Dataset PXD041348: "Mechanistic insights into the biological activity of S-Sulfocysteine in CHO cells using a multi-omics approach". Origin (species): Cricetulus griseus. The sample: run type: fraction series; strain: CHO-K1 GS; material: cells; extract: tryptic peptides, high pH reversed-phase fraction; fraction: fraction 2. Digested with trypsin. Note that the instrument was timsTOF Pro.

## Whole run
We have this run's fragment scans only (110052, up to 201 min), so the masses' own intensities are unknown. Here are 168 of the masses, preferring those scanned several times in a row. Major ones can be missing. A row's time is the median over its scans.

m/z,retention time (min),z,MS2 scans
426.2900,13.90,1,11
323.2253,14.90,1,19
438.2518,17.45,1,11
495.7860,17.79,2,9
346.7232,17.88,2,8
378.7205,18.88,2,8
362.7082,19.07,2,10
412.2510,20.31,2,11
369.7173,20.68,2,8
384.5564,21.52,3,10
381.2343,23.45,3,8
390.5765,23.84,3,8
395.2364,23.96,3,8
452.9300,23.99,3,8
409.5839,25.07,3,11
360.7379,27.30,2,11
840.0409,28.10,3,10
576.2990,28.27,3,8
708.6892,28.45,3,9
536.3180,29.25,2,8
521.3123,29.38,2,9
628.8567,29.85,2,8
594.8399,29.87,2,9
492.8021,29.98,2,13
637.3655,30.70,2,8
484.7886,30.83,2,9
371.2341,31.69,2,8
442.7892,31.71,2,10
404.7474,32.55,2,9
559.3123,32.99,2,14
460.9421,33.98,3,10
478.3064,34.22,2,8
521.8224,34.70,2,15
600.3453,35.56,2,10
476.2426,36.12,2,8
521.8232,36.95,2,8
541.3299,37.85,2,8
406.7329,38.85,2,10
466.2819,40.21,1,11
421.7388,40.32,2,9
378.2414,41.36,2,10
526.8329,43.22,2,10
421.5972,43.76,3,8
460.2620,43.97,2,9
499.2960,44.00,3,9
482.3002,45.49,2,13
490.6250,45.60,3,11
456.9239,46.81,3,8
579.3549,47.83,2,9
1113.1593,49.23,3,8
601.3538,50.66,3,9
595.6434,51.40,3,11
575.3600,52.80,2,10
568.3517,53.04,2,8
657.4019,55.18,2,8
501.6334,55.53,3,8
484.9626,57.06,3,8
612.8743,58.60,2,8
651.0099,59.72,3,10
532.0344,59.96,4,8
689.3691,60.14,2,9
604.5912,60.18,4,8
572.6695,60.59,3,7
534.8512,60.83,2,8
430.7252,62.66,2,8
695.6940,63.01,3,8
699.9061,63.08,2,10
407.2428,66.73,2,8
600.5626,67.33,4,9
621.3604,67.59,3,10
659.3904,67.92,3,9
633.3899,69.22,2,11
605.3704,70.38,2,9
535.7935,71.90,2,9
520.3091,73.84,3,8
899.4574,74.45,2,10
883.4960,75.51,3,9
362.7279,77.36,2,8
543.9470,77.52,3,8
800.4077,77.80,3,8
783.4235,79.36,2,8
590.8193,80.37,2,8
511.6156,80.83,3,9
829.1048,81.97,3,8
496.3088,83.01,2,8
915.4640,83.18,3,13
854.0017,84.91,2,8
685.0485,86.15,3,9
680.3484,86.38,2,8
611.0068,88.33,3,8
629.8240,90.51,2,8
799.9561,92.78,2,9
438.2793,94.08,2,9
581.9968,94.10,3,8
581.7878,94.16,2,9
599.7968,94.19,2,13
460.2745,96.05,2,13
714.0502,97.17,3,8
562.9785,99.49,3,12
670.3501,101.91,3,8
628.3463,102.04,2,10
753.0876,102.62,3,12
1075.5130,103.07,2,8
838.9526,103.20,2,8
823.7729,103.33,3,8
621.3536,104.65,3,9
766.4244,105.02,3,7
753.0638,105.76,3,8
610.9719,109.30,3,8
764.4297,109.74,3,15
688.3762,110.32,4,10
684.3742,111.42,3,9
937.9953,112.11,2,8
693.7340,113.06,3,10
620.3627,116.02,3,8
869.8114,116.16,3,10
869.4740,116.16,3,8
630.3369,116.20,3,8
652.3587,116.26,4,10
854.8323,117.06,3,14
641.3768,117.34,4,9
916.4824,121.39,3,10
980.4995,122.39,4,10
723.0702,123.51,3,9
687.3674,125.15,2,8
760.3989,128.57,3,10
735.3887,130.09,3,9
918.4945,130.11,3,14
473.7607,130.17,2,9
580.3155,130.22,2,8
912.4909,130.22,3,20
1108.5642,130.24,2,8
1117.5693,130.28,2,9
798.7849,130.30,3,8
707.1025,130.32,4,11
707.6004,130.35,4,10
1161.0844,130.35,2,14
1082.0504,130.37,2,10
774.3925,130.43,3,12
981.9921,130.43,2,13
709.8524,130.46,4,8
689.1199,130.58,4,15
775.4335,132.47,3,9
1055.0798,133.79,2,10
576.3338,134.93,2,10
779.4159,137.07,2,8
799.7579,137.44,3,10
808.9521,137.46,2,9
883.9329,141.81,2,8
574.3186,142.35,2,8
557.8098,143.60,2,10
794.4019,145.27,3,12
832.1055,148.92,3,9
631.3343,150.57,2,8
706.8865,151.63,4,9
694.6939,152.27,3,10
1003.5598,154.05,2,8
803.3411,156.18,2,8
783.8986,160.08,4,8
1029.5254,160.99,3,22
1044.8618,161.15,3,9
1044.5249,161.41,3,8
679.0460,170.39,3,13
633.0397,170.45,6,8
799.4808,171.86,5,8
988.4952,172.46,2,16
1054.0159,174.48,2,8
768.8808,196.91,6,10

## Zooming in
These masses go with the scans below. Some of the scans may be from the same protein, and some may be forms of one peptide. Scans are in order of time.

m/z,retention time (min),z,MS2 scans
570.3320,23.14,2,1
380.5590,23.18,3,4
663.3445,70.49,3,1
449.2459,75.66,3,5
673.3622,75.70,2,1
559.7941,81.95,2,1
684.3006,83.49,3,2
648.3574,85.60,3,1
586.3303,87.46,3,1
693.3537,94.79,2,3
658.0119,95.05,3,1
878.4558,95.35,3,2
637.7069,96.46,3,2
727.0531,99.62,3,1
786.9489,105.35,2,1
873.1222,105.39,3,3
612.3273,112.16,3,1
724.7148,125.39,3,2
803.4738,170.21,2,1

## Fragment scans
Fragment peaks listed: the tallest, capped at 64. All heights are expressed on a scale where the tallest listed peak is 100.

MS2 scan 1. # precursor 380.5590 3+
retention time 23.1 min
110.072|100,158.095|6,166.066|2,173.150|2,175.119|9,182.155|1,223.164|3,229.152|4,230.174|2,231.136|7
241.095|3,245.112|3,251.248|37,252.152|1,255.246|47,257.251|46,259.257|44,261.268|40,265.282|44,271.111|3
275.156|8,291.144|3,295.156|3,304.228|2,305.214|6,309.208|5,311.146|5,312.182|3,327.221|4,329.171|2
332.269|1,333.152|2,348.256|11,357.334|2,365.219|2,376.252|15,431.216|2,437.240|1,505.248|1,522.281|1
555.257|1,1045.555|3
Interpretation: (+304.21)-APQQVHR (confidence 90%)
Protein: Adenylosuccinate lyase (ADSL, D0UZH8)
Fragment assignments:
ion	m/z
imm. H	110.072
y1-NH3	158.095
y1	175.119
y2-NH3	295.156
tag ion	305.214
y2	312.182
a1	348.256
b1	376.252
y4-NH3	522.281

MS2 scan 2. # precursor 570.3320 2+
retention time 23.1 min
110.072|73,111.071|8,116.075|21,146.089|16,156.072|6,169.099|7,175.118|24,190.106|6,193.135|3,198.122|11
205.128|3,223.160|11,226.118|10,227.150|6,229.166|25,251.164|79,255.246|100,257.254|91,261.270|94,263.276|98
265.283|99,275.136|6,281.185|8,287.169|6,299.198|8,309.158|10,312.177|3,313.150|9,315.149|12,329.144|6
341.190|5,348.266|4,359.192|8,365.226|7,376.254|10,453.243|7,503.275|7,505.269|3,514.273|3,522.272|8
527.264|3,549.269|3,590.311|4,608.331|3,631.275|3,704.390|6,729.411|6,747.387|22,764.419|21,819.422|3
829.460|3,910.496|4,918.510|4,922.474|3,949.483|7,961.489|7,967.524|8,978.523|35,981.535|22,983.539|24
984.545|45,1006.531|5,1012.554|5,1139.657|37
The same neutral mass as scan 1, in a different charge state and at about the same time. Shared peaks include that scan's b1, y1 and y2.
Interpretation: (+304.21)-APQQVHR (confidence 85%) / (+304.21)-APQNLHR (confidence 5%)
The evidence is split between these peptides.
Protein: Adenylosuccinate lyase (ADSL, D0UZH8)
Fragment assignments under the best match:
ion	m/z
imm. H	110.072
y1	175.118
y2	312.177
b1	376.254
y4-NH3	522.272
b4	729.411
y6-NH3	747.387
y6	764.419
prec	1139.657

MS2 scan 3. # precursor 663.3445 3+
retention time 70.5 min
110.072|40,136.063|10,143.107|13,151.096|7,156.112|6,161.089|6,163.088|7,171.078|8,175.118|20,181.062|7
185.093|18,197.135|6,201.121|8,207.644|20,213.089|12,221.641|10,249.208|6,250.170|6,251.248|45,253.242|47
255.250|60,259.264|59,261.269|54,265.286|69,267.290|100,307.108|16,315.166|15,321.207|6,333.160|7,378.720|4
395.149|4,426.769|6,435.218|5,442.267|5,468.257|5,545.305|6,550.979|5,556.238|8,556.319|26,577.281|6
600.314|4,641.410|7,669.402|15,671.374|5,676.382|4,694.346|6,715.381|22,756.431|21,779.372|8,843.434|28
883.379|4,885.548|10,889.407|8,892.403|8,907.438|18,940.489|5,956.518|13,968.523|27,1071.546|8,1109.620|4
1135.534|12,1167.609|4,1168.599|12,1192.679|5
Interpretation: (+304.21)-HGGLSPDLQSM(+15.99)EQIR (confidence 99%)
Protein: Serine/threonine-protein phosphatase (Ppp1cb, A0A8C2LGL9)
Fragment assignments:
ion	m/z
imm. H	110.072
y1	175.118
b1 2+	221.641
int GGLS	315.166
b5 2+	378.720
b1	442.267
y4	545.305
b3	556.319
a4	641.410
b4	669.402
b5	756.431
y6	779.372
y7-CH4SO	843.434
y7-H2O	889.407
y7	907.438
y8-CH4SO	956.518
b7	968.523
y9-CH4SO	1071.546
y9	1135.534
y10-CH4SO	1168.599

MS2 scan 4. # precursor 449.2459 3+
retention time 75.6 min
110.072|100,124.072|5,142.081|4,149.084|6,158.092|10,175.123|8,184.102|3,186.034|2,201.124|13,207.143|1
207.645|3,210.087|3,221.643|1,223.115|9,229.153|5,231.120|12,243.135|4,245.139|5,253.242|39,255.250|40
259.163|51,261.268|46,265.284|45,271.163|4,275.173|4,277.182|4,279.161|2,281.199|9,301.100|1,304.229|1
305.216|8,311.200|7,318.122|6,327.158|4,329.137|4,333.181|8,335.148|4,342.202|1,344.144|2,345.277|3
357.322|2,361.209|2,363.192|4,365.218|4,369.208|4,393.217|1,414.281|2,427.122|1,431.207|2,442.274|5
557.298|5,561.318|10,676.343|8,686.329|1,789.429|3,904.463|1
Interpretation: (+304.21)-HDLDLIC(+57.02)R (confidence 99%)
Protein: Serine/threonine-protein phosphatase (Ppp1cb, A0A8C2LGL9)
Fragment assignments:
ion	m/z
imm. H	110.072
y1-NH3	158.092
b1 2+	221.643
tag ion	305.216
y2-NH3	318.122
y2	335.148
int LDL	342.202
int DLD	344.144
b4 2+	393.217
a1	414.281
y3-NH3	431.207
b1	442.274
b2	557.298
y4	561.318
y5	676.343
y6	789.429
y7	904.463

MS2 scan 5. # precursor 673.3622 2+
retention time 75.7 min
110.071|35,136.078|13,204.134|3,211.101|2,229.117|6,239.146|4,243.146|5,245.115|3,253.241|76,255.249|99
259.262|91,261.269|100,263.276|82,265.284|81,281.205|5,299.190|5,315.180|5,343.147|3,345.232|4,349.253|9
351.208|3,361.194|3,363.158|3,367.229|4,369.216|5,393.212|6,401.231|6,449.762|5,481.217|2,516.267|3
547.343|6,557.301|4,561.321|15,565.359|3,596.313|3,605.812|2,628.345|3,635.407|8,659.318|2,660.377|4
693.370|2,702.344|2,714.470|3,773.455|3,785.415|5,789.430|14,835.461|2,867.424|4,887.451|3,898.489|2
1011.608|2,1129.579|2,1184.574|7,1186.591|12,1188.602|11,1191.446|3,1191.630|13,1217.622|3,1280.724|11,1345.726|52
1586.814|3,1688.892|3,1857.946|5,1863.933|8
Same neutral mass as scan 4, in a different charge state and at about the same time. The peaks in common include that scan's b2, b4 2+, y4 and y6.
Interpretation: (+304.21)-HDLDLIC(+57.02)R (confidence 90%)
Protein: Serine/threonine-protein phosphatase (Ppp1cb, A0A8C2LGL9)
Fragment assignments:
ion	m/z
imm. H	110.071
b4 2+	393.212
b2	557.301
y4	561.321
y5-NH3	659.318
b4	785.415
y6	789.430
b5	898.489
prec	1345.726

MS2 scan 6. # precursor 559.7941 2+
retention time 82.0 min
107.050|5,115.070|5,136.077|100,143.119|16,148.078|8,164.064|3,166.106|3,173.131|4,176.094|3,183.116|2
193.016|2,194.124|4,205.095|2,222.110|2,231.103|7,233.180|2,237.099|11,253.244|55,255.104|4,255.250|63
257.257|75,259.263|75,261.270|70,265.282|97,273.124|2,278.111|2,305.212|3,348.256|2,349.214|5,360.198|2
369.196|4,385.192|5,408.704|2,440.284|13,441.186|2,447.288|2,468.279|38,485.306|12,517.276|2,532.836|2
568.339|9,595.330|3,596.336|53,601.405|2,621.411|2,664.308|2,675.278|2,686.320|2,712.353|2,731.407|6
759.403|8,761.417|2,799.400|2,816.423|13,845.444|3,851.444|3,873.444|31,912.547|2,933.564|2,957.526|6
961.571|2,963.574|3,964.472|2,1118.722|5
Interpretation: (+304.21)-YQYGGLN (confidence 90%)
Protein: Serine/threonine-protein phosphatase (Ppp1cb, A0A8C2LGL9)
Fragment assignments:
ion	m/z
imm. Y	136.077
a1	440.284
b1	468.279
a2	568.339
b2	596.336
a3	731.407
b3	759.403
b4-NH3	799.400
b4	816.423
a5	845.444
b5	873.444

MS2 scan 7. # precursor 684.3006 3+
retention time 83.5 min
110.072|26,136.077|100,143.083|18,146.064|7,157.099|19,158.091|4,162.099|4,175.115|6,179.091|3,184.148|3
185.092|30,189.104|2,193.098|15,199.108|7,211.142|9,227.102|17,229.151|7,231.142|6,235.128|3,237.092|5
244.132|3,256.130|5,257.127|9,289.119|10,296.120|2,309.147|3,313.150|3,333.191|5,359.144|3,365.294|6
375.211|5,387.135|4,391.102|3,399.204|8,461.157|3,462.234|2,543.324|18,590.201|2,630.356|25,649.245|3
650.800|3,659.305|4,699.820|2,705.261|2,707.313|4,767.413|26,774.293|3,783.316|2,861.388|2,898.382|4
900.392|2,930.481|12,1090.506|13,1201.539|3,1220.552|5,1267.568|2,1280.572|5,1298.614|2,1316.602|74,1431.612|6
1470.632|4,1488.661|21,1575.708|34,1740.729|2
Interpretation: (+42.01)-AAAGYSGDPEC(+57.02)YHSPLASR (confidence 99%)
Protein: Adenylosuccinate lyase (ADSL, D0UZH8)
Fragment assignments:
ion	m/z
imm. H	110.072
imm. Y	136.077
int AA	143.083
a2	157.099
y1-NH3	158.091
b2	185.092
int PE-CO	199.108
int PL	211.142
int PE	227.102
b3	256.130
b4	313.150
y3	333.191
y7-H2O 2+	375.211
int PEC(+57.02)	387.135
int C(+57.02)YH	461.157
y5	543.324
int EC(+57.02)YH	590.201
y6	630.356
y12-H2O 2+	707.313
y7	767.413
y16 2+	898.382
y8	930.481
y9	1090.506
y10-H2O	1201.539
y11-H2O	1298.614
y11	1316.602
y12	1431.612
y13-H2O	1470.632
y13	1488.661
y14	1575.708

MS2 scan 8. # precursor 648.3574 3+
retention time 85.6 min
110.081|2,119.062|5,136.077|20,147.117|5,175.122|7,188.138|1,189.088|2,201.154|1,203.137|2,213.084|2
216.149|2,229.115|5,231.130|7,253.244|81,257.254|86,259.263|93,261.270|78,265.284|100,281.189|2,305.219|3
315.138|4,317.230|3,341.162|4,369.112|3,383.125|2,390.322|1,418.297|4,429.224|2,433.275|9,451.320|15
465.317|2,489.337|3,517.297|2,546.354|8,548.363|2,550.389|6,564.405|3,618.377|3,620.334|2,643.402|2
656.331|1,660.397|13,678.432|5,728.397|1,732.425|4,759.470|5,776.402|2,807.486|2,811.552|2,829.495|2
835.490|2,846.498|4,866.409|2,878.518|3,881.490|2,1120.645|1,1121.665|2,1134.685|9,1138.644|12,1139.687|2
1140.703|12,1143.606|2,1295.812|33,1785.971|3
Interpretation: (+304.21)-QINVSTDDSEVK(+304.21) (confidence 90%)
Protein: U4/U6 small nuclear ribonucleoprotein Prp4 (Prpf4, G3HI03)
Fragment assignments:
ion	m/z
b1	433.275
y1	451.320
b2	546.354
y2	550.389
b3	660.397
b4	759.470
b5	846.498
y5	881.490

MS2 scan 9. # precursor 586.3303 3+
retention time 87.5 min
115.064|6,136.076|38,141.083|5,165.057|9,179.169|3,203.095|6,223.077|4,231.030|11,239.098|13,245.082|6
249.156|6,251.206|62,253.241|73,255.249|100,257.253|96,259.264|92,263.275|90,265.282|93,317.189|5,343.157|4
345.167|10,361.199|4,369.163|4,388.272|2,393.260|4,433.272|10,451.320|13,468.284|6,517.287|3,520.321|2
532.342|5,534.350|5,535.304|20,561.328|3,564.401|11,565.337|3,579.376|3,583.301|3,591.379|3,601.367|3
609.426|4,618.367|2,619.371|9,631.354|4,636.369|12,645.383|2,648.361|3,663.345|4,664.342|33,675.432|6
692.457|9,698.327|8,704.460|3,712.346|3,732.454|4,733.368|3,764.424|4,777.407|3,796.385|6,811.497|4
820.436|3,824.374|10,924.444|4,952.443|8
Interpretation: (+304.21)-TEEC(+57.02)QLQLK(+304.21) (confidence 90%)
Protein: Protein phosphatase 1 regulatory subunit 21 (Ppp1r21, A0A9J7JSV8)
Fragment assignments:
ion	m/z
y1	451.320
b2-H2O	517.287
b2	535.304
y2	564.401
b3	664.342
y3-NH3	675.432
y3	692.457
a4	796.385
b4	824.374
b5	952.443

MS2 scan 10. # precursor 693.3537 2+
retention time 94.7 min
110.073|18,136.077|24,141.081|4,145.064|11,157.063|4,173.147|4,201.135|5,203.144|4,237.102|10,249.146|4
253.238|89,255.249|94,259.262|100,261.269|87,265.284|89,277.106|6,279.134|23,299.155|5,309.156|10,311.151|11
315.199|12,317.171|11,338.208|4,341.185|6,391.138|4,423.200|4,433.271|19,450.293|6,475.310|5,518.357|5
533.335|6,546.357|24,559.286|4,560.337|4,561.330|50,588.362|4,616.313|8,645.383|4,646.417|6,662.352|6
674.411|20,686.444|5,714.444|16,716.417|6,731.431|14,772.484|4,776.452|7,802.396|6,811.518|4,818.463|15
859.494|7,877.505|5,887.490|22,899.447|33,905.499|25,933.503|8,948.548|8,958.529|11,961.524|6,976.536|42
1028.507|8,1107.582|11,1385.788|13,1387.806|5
Interpretation: (+304.21)-QQIGSSAMPY (confidence 99%)
Protein: Adenylosuccinate lyase (ADSL, D0UZH8)
Fragment assignments:
ion	m/z
imm. Y	136.077
y2	279.134
b1	433.271
a2	533.335
b2	561.330
a3	646.417
b3	674.411
b4	731.431
b5	818.463
a6	877.505
b6-H2O	887.490
b6	905.499
b7-H2O	958.529
b7	976.536
b8	1107.582

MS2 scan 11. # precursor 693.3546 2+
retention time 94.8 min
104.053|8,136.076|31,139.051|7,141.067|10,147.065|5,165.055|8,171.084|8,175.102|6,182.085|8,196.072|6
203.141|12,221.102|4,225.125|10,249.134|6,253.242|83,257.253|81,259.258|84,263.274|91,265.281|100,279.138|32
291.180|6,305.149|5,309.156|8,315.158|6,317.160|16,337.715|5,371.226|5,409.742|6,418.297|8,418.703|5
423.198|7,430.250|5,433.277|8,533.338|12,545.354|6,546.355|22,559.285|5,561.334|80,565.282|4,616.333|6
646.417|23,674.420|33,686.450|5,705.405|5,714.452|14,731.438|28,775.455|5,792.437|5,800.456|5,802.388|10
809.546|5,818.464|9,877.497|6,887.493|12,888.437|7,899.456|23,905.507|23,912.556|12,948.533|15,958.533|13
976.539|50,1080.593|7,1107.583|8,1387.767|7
Same precursor as scan 10 and at about the same time. The peaks in common include that scan's b2, b3, b4, b5, b6, b7, b8 and y2.
Interpretation: (+304.21)-QQIGSSAMPY (confidence 99%)
Protein: Adenylosuccinate lyase (ADSL, D0UZH8)
Fragment assignments:
ion	m/z
imm. M	104.053
imm. Y	136.076
y2	279.138
b1	433.277
a2	533.338
b2	561.334
a3	646.417
b3	674.420
b4	731.438
b5-H2O	800.456
b5	818.464
b6-H2O	887.493
b6	905.507
b7-H2O	958.533
b7	976.539
b8	1107.583

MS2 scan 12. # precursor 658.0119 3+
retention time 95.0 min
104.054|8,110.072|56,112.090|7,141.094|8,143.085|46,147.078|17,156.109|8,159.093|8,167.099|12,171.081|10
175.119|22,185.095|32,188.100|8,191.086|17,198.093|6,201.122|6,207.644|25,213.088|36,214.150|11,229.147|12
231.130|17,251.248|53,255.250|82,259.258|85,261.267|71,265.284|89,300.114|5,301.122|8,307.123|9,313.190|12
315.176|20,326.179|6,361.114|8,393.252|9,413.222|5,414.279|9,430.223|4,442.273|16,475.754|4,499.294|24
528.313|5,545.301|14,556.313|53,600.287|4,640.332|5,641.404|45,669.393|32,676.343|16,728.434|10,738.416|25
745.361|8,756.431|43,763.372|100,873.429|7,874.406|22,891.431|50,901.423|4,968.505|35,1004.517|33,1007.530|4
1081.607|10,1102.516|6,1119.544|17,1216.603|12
Relative to scan 3, this peptide measures about 16.00 Da lighter. Recurring here: scan 3's b1, b3, b4, b5, b7, y1 and y4. Moved by the same mass: scan 3's y6 to 763.372, y7 to 891.431, y9 to 1119.544.
Interpretation: (+304.21)-HGGLSPDLQSMEQIR (confidence 99%)
Protein: Serine/threonine-protein phosphatase (Ppp1cb, A0A8C2LGL9)
Fragment assignments:
ion	m/z
imm. M	104.054
imm. H	110.072
y1	175.119
int LS	201.122
int PD	213.088
a1	414.279
b1	442.273
b7-H2O 2+	475.754
b2	499.294
a3	528.313
y4	545.301
b3	556.313
y10-NH3 2+	600.287
b10-NH3 2+	640.332
a4	641.404
b4	669.393
y5	676.343
a5	728.434
b5-H2O	738.416
y6-H2O	745.361
b5	756.431
y6	763.372
y7-H2O	873.429
y7-NH3	874.406
y7	891.431
b7	968.505
y8	1004.517
b8	1081.607
y9-NH3	1102.516
y9	1119.544
y10	1216.603

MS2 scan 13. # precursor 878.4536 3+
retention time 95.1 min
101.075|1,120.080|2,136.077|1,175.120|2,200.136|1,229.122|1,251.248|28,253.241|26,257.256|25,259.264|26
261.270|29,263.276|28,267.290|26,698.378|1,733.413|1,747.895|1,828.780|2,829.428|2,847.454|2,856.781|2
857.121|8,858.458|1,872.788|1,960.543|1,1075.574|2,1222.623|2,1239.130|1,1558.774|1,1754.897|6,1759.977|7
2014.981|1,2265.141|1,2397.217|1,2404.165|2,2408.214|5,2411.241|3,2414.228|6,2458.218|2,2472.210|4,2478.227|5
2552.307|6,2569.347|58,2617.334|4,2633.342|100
Interpretation: (+304.21)-SNLNNIDFQM(+15.99)AAEEEK(+304.21)R (confidence 90%)
Protein: Adenylosuccinate lyase (ADSL, D0UZH8)
Fragment assignments:
ion	m/z
imm. F	120.080
y1	175.120
b4	733.413
b5	847.454
prec-CH4SO 3+	857.121
prec-NH3 3+	872.788
b6	960.543
b7	1075.574
b8	1222.623
y10	1558.774
y14	2014.981
prec	2633.342

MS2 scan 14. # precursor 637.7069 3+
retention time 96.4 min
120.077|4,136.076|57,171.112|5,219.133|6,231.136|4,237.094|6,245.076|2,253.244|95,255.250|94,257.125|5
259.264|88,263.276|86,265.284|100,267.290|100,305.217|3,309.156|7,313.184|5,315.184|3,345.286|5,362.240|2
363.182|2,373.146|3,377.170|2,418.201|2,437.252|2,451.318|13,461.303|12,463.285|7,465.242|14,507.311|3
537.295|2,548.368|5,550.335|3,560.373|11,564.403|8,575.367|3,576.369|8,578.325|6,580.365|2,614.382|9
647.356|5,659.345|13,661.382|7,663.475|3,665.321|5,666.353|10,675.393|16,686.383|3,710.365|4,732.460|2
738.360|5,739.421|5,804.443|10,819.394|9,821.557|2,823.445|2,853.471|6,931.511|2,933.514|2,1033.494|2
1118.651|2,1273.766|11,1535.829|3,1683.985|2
Interpretation: (+304.21)-GVVDEQASSAVLK(+304.21) (confidence 90%)
Protein: Protein phosphatase 1 regulatory subunit 21 (Ppp1r21, A0A9J7JSV8)
Fragment assignments:
ion	m/z
tag ion	305.217
b1	362.240
y1	451.318
b2	461.303
b3	560.373
y2	564.403
y3	663.475
b4	675.393
b5	804.443
y5	821.557

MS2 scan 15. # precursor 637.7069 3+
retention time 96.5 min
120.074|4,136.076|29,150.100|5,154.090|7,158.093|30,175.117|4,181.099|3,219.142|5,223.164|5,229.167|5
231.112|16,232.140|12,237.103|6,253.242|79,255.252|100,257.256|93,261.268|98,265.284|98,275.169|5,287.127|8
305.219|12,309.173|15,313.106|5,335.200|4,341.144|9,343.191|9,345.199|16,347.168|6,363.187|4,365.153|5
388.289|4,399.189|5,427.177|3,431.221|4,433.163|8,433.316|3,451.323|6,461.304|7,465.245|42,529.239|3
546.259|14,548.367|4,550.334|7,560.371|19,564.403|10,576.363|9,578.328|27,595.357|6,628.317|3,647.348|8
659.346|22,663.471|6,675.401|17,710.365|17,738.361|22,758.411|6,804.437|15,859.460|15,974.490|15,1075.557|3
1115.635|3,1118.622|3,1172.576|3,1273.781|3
Same precursor as scan 14 and at about the same time. The peaks in common include that scan's b2, b3, b4, b5, y1, y2 and y3.
Interpretation: (+304.21)-GVVDEQASSAVLK(+304.21) (confidence 90%)
Protein: Protein phosphatase 1 regulatory subunit 21 (Ppp1r21, A0A9J7JSV8)
Fragment assignments:
ion	m/z
y1	451.323
b2	461.304
b3	560.371
y2	564.403
y3	663.471
b4	675.401
b5	804.437
Probably co-isolated: (+304.21)-C(+57.02)LC(+57.02)PTDTVLQADGR (3+), giving y1 175.117, y2 232.140, y3 347.168, y5 546.259, b2 578.328, y6 659.346, b3 738.361, y7 758.411, y8 859.460, y9 974.490

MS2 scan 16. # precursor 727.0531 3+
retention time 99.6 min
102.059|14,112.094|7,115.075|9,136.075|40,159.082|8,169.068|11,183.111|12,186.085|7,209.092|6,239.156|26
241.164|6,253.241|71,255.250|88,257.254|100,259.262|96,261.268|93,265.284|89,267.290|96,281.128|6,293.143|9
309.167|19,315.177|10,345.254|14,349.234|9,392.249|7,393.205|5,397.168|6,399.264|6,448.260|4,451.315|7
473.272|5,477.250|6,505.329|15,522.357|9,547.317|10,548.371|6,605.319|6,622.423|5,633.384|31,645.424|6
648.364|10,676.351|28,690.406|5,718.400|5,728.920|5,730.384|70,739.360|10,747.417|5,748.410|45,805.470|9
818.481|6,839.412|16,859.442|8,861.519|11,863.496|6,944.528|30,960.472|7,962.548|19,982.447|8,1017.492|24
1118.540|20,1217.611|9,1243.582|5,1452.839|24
Interpretation: (+304.21)-SIQDLTVTGTEPGQVSSR (confidence 99%)
Protein: Mitogen-activated protein kinase kinase kinase 7 (Map3k7, A0A9J7FFS7)
Fragment assignments:
ion	m/z
b1	392.249
b2	505.329
b3	633.384
y7	730.384
b4	748.410
b6-H2O	944.528
y9	960.472
b6	962.548
y10	1017.492
y11	1118.540
y12	1217.611

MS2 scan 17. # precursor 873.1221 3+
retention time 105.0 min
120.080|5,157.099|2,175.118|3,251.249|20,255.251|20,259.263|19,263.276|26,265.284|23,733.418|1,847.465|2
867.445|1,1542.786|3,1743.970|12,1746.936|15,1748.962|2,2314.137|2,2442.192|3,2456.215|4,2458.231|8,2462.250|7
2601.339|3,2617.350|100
Relative to scan 13, this peptide measures about 15.99 Da lighter. Recurring here: that scan's b4, b5 and y1. Shifted by that mass: scan 13's y10 to 1542.786.
Interpretation: (+304.21)-SNLNNIDFQMAAEEEK(+304.21)R (confidence 90%)
Protein: Adenylosuccinate lyase (ADSL, D0UZH8)
Fragment assignments:
ion	m/z
imm. F	120.080
y1	175.118
b4	733.418
b5	847.465
prec-NH3 3+	867.445
y10	1542.786
prec	2617.350

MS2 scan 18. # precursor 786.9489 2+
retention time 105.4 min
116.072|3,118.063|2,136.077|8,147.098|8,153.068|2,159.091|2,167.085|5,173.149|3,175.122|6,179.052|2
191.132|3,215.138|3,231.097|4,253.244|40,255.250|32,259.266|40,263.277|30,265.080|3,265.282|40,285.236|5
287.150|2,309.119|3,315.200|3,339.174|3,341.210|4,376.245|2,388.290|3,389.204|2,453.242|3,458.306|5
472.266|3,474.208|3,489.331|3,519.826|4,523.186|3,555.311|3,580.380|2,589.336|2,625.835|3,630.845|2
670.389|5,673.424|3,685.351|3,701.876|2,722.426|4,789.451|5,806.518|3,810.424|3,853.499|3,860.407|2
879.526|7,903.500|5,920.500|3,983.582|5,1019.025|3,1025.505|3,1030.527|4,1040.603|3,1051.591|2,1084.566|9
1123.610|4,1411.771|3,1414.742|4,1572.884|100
Interpretation: (+304.21)-ALPSTEPDGLLR (confidence 55%)
Protein: Protein phosphatase 1 regulatory subunit 21 (Ppp1r21, A0A9J7JSV8), if the peptide is right
Fragment assignments:
ion	m/z
y1	175.122
b1	376.245
y4	458.306
b2	489.331
y6	670.389
b4	673.424
b6	903.500
y10	1084.566
prec	1572.884

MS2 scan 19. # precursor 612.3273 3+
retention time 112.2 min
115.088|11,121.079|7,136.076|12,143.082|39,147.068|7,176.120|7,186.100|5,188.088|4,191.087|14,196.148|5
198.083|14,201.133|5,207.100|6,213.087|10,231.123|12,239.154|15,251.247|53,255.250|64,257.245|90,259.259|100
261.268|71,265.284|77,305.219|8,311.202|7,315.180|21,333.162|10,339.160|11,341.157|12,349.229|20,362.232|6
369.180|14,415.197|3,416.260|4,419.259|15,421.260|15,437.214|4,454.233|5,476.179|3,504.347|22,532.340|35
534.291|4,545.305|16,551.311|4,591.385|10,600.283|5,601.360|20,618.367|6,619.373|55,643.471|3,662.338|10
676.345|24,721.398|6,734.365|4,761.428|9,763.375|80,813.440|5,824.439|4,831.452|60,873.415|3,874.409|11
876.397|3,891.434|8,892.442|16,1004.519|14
Against scan 12, this peptide measures about 137.05 Da lighter. The peaks in common include that scan's y4, y5, y6, y7 and y8. Shifted by that mass: that scan's b2 to 362.232 (b1 here), b3 to 419.259 (b2 here), b4 to 532.340 (b3 here), b5 to 619.373 (b4 here), b7 to 831.452 (b6 here).
Interpretation: (+304.21)-GGLSPDLQSMEQIR (confidence 99%)
Protein: Serine/threonine-protein phosphatase (Ppp1cb, A0A8C2LGL9)
Fragment assignments:
ion	m/z
b1	362.232
y3	416.260
b2	419.259
y7-H2O 2+	437.214
int QSME	476.179
a3	504.347
b3	532.340
y4	545.305
y10-NH3 2+	600.283
b4-H2O	601.360
b4	619.373
y5	676.345
y6	763.375
b6-H2O	813.440
b6	831.452
y7-NH3	874.409
y7	891.434
y8	1004.519

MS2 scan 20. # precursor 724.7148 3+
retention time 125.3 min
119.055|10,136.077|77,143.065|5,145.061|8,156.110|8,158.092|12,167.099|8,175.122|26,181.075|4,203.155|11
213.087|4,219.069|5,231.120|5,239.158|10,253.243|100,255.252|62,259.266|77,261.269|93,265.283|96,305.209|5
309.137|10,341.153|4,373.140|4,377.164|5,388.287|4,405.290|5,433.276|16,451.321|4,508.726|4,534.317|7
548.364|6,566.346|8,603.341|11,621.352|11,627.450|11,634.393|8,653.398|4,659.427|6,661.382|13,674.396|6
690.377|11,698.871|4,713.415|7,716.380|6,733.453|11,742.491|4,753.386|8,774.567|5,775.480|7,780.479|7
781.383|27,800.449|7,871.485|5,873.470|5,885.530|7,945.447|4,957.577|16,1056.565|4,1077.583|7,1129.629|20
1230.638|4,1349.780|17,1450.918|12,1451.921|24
Interpretation: (+304.21)-GATSC(+57.02)YVGDNTDLIILR (confidence 99%)
Protein: Adenylosuccinate lyase (ADSL, D0UZH8)
Fragment assignments:
ion	m/z
imm. Y	136.077
y1-NH3	158.092
y1	175.122
b2	433.276
b3	534.317
b4-H2O	603.341
b4	621.352
y5	627.450
y6	742.491
b5	781.383
y8	957.577
y10	1129.629

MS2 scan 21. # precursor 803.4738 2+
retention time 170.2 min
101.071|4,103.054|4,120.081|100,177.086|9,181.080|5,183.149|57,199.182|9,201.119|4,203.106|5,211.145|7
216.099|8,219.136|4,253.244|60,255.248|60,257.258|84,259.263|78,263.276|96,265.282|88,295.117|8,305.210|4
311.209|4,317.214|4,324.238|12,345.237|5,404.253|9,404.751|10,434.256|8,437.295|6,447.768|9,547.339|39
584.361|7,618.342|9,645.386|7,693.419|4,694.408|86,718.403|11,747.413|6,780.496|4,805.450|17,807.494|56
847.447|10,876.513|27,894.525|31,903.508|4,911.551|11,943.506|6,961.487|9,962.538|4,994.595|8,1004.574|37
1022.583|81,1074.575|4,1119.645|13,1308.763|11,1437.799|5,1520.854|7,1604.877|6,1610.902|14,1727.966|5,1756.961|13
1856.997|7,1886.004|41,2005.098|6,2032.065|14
Interpretation: (+304.21)-EIFLSQPILLE (confidence 99%)
Protein: Serine/threonine-protein phosphatase (Ppp1cb, A0A8C2LGL9)
Fragment assignments:
ion	m/z
imm. Q	101.071
imm. F	120.081
b1	434.256
b2	547.339
y5	584.361
b3	694.408
b4	807.494
b5-H2O	876.513
b5	894.525
b6-H2O	1004.574
b6	1022.583
b7	1119.645

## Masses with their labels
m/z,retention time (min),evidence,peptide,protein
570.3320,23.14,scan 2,(+304.21)-APQQVHR,ADSL
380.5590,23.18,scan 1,(+304.21)-APQQVHR,ADSL
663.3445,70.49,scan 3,(+304.21)-HGGLSPDLQSM(+15.99)EQIR,Ppp1cb
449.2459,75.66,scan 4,(+304.21)-HDLDLIC(+57.02)R,Ppp1cb
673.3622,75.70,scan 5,(+304.21)-HDLDLIC(+57.02)R,Ppp1cb
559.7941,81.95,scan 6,(+304.21)-YQYGGLN,Ppp1cb
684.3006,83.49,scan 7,(+42.01)-AAAGYSGDPEC(+57.02)YHSPLASR,ADSL
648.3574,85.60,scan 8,(+304.21)-QINVSTDDSEVK(+304.21),Prpf4
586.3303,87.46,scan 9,(+304.21)-TEEC(+57.02)QLQLK(+304.21),Ppp1r21
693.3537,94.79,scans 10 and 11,(+304.21)-QQIGSSAMPY,ADSL
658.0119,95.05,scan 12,(+304.21)-HGGLSPDLQSMEQIR,Ppp1cb
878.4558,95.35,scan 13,(+304.21)-SNLNNIDFQM(+15.99)AAEEEK(+304.21)R,ADSL
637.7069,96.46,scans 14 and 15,(+304.21)-GVVDEQASSAVLK(+304.21),Ppp1r21
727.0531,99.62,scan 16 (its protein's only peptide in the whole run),(+304.21)-SIQDLTVTGTEPGQVSSR,Map3k7 (rests on one peptide)
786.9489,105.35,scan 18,(+304.21)-ALPSTEPDGLLR (uncertain),"Ppp1r21, if the peptide is right"
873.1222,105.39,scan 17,(+304.21)-SNLNNIDFQMAAEEEK(+304.21)R,ADSL
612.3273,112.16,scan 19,(+304.21)-GGLSPDLQSMEQIR,Ppp1cb
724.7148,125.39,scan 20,(+304.21)-GATSC(+57.02)YVGDNTDLIILR,ADSL
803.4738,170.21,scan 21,(+304.21)-EIFLSQPILLE,Ppp1cb

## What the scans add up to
- Scans 1, 2, 7, 10, 11, 13, 17 and 20: 5 peptides of Adenylosuccinate lyase (ADSL, D0UZH8). These scans cover residues 2-20, 67-83, 109-125, 285-294 and 453-459 of its 484 residues.
- Scans 3, 4, 5, 6, 12, 19 and 21: 5 peptides of Serine/threonine-protein phosphatase (Ppp1cb, A0A8C2LGL9). These scans cover residues 43-53, 172-186, 238-245 and 304-310 of its 327 residues.
- Scans 9, 14 and 15: 2 peptides of Protein phosphatase 1 regulatory subunit 21 (Ppp1r21, A0A9J7JSV8). These scans cover residues 30-42 and 197-205 of its 780 residues. Scan 18 may belong here too.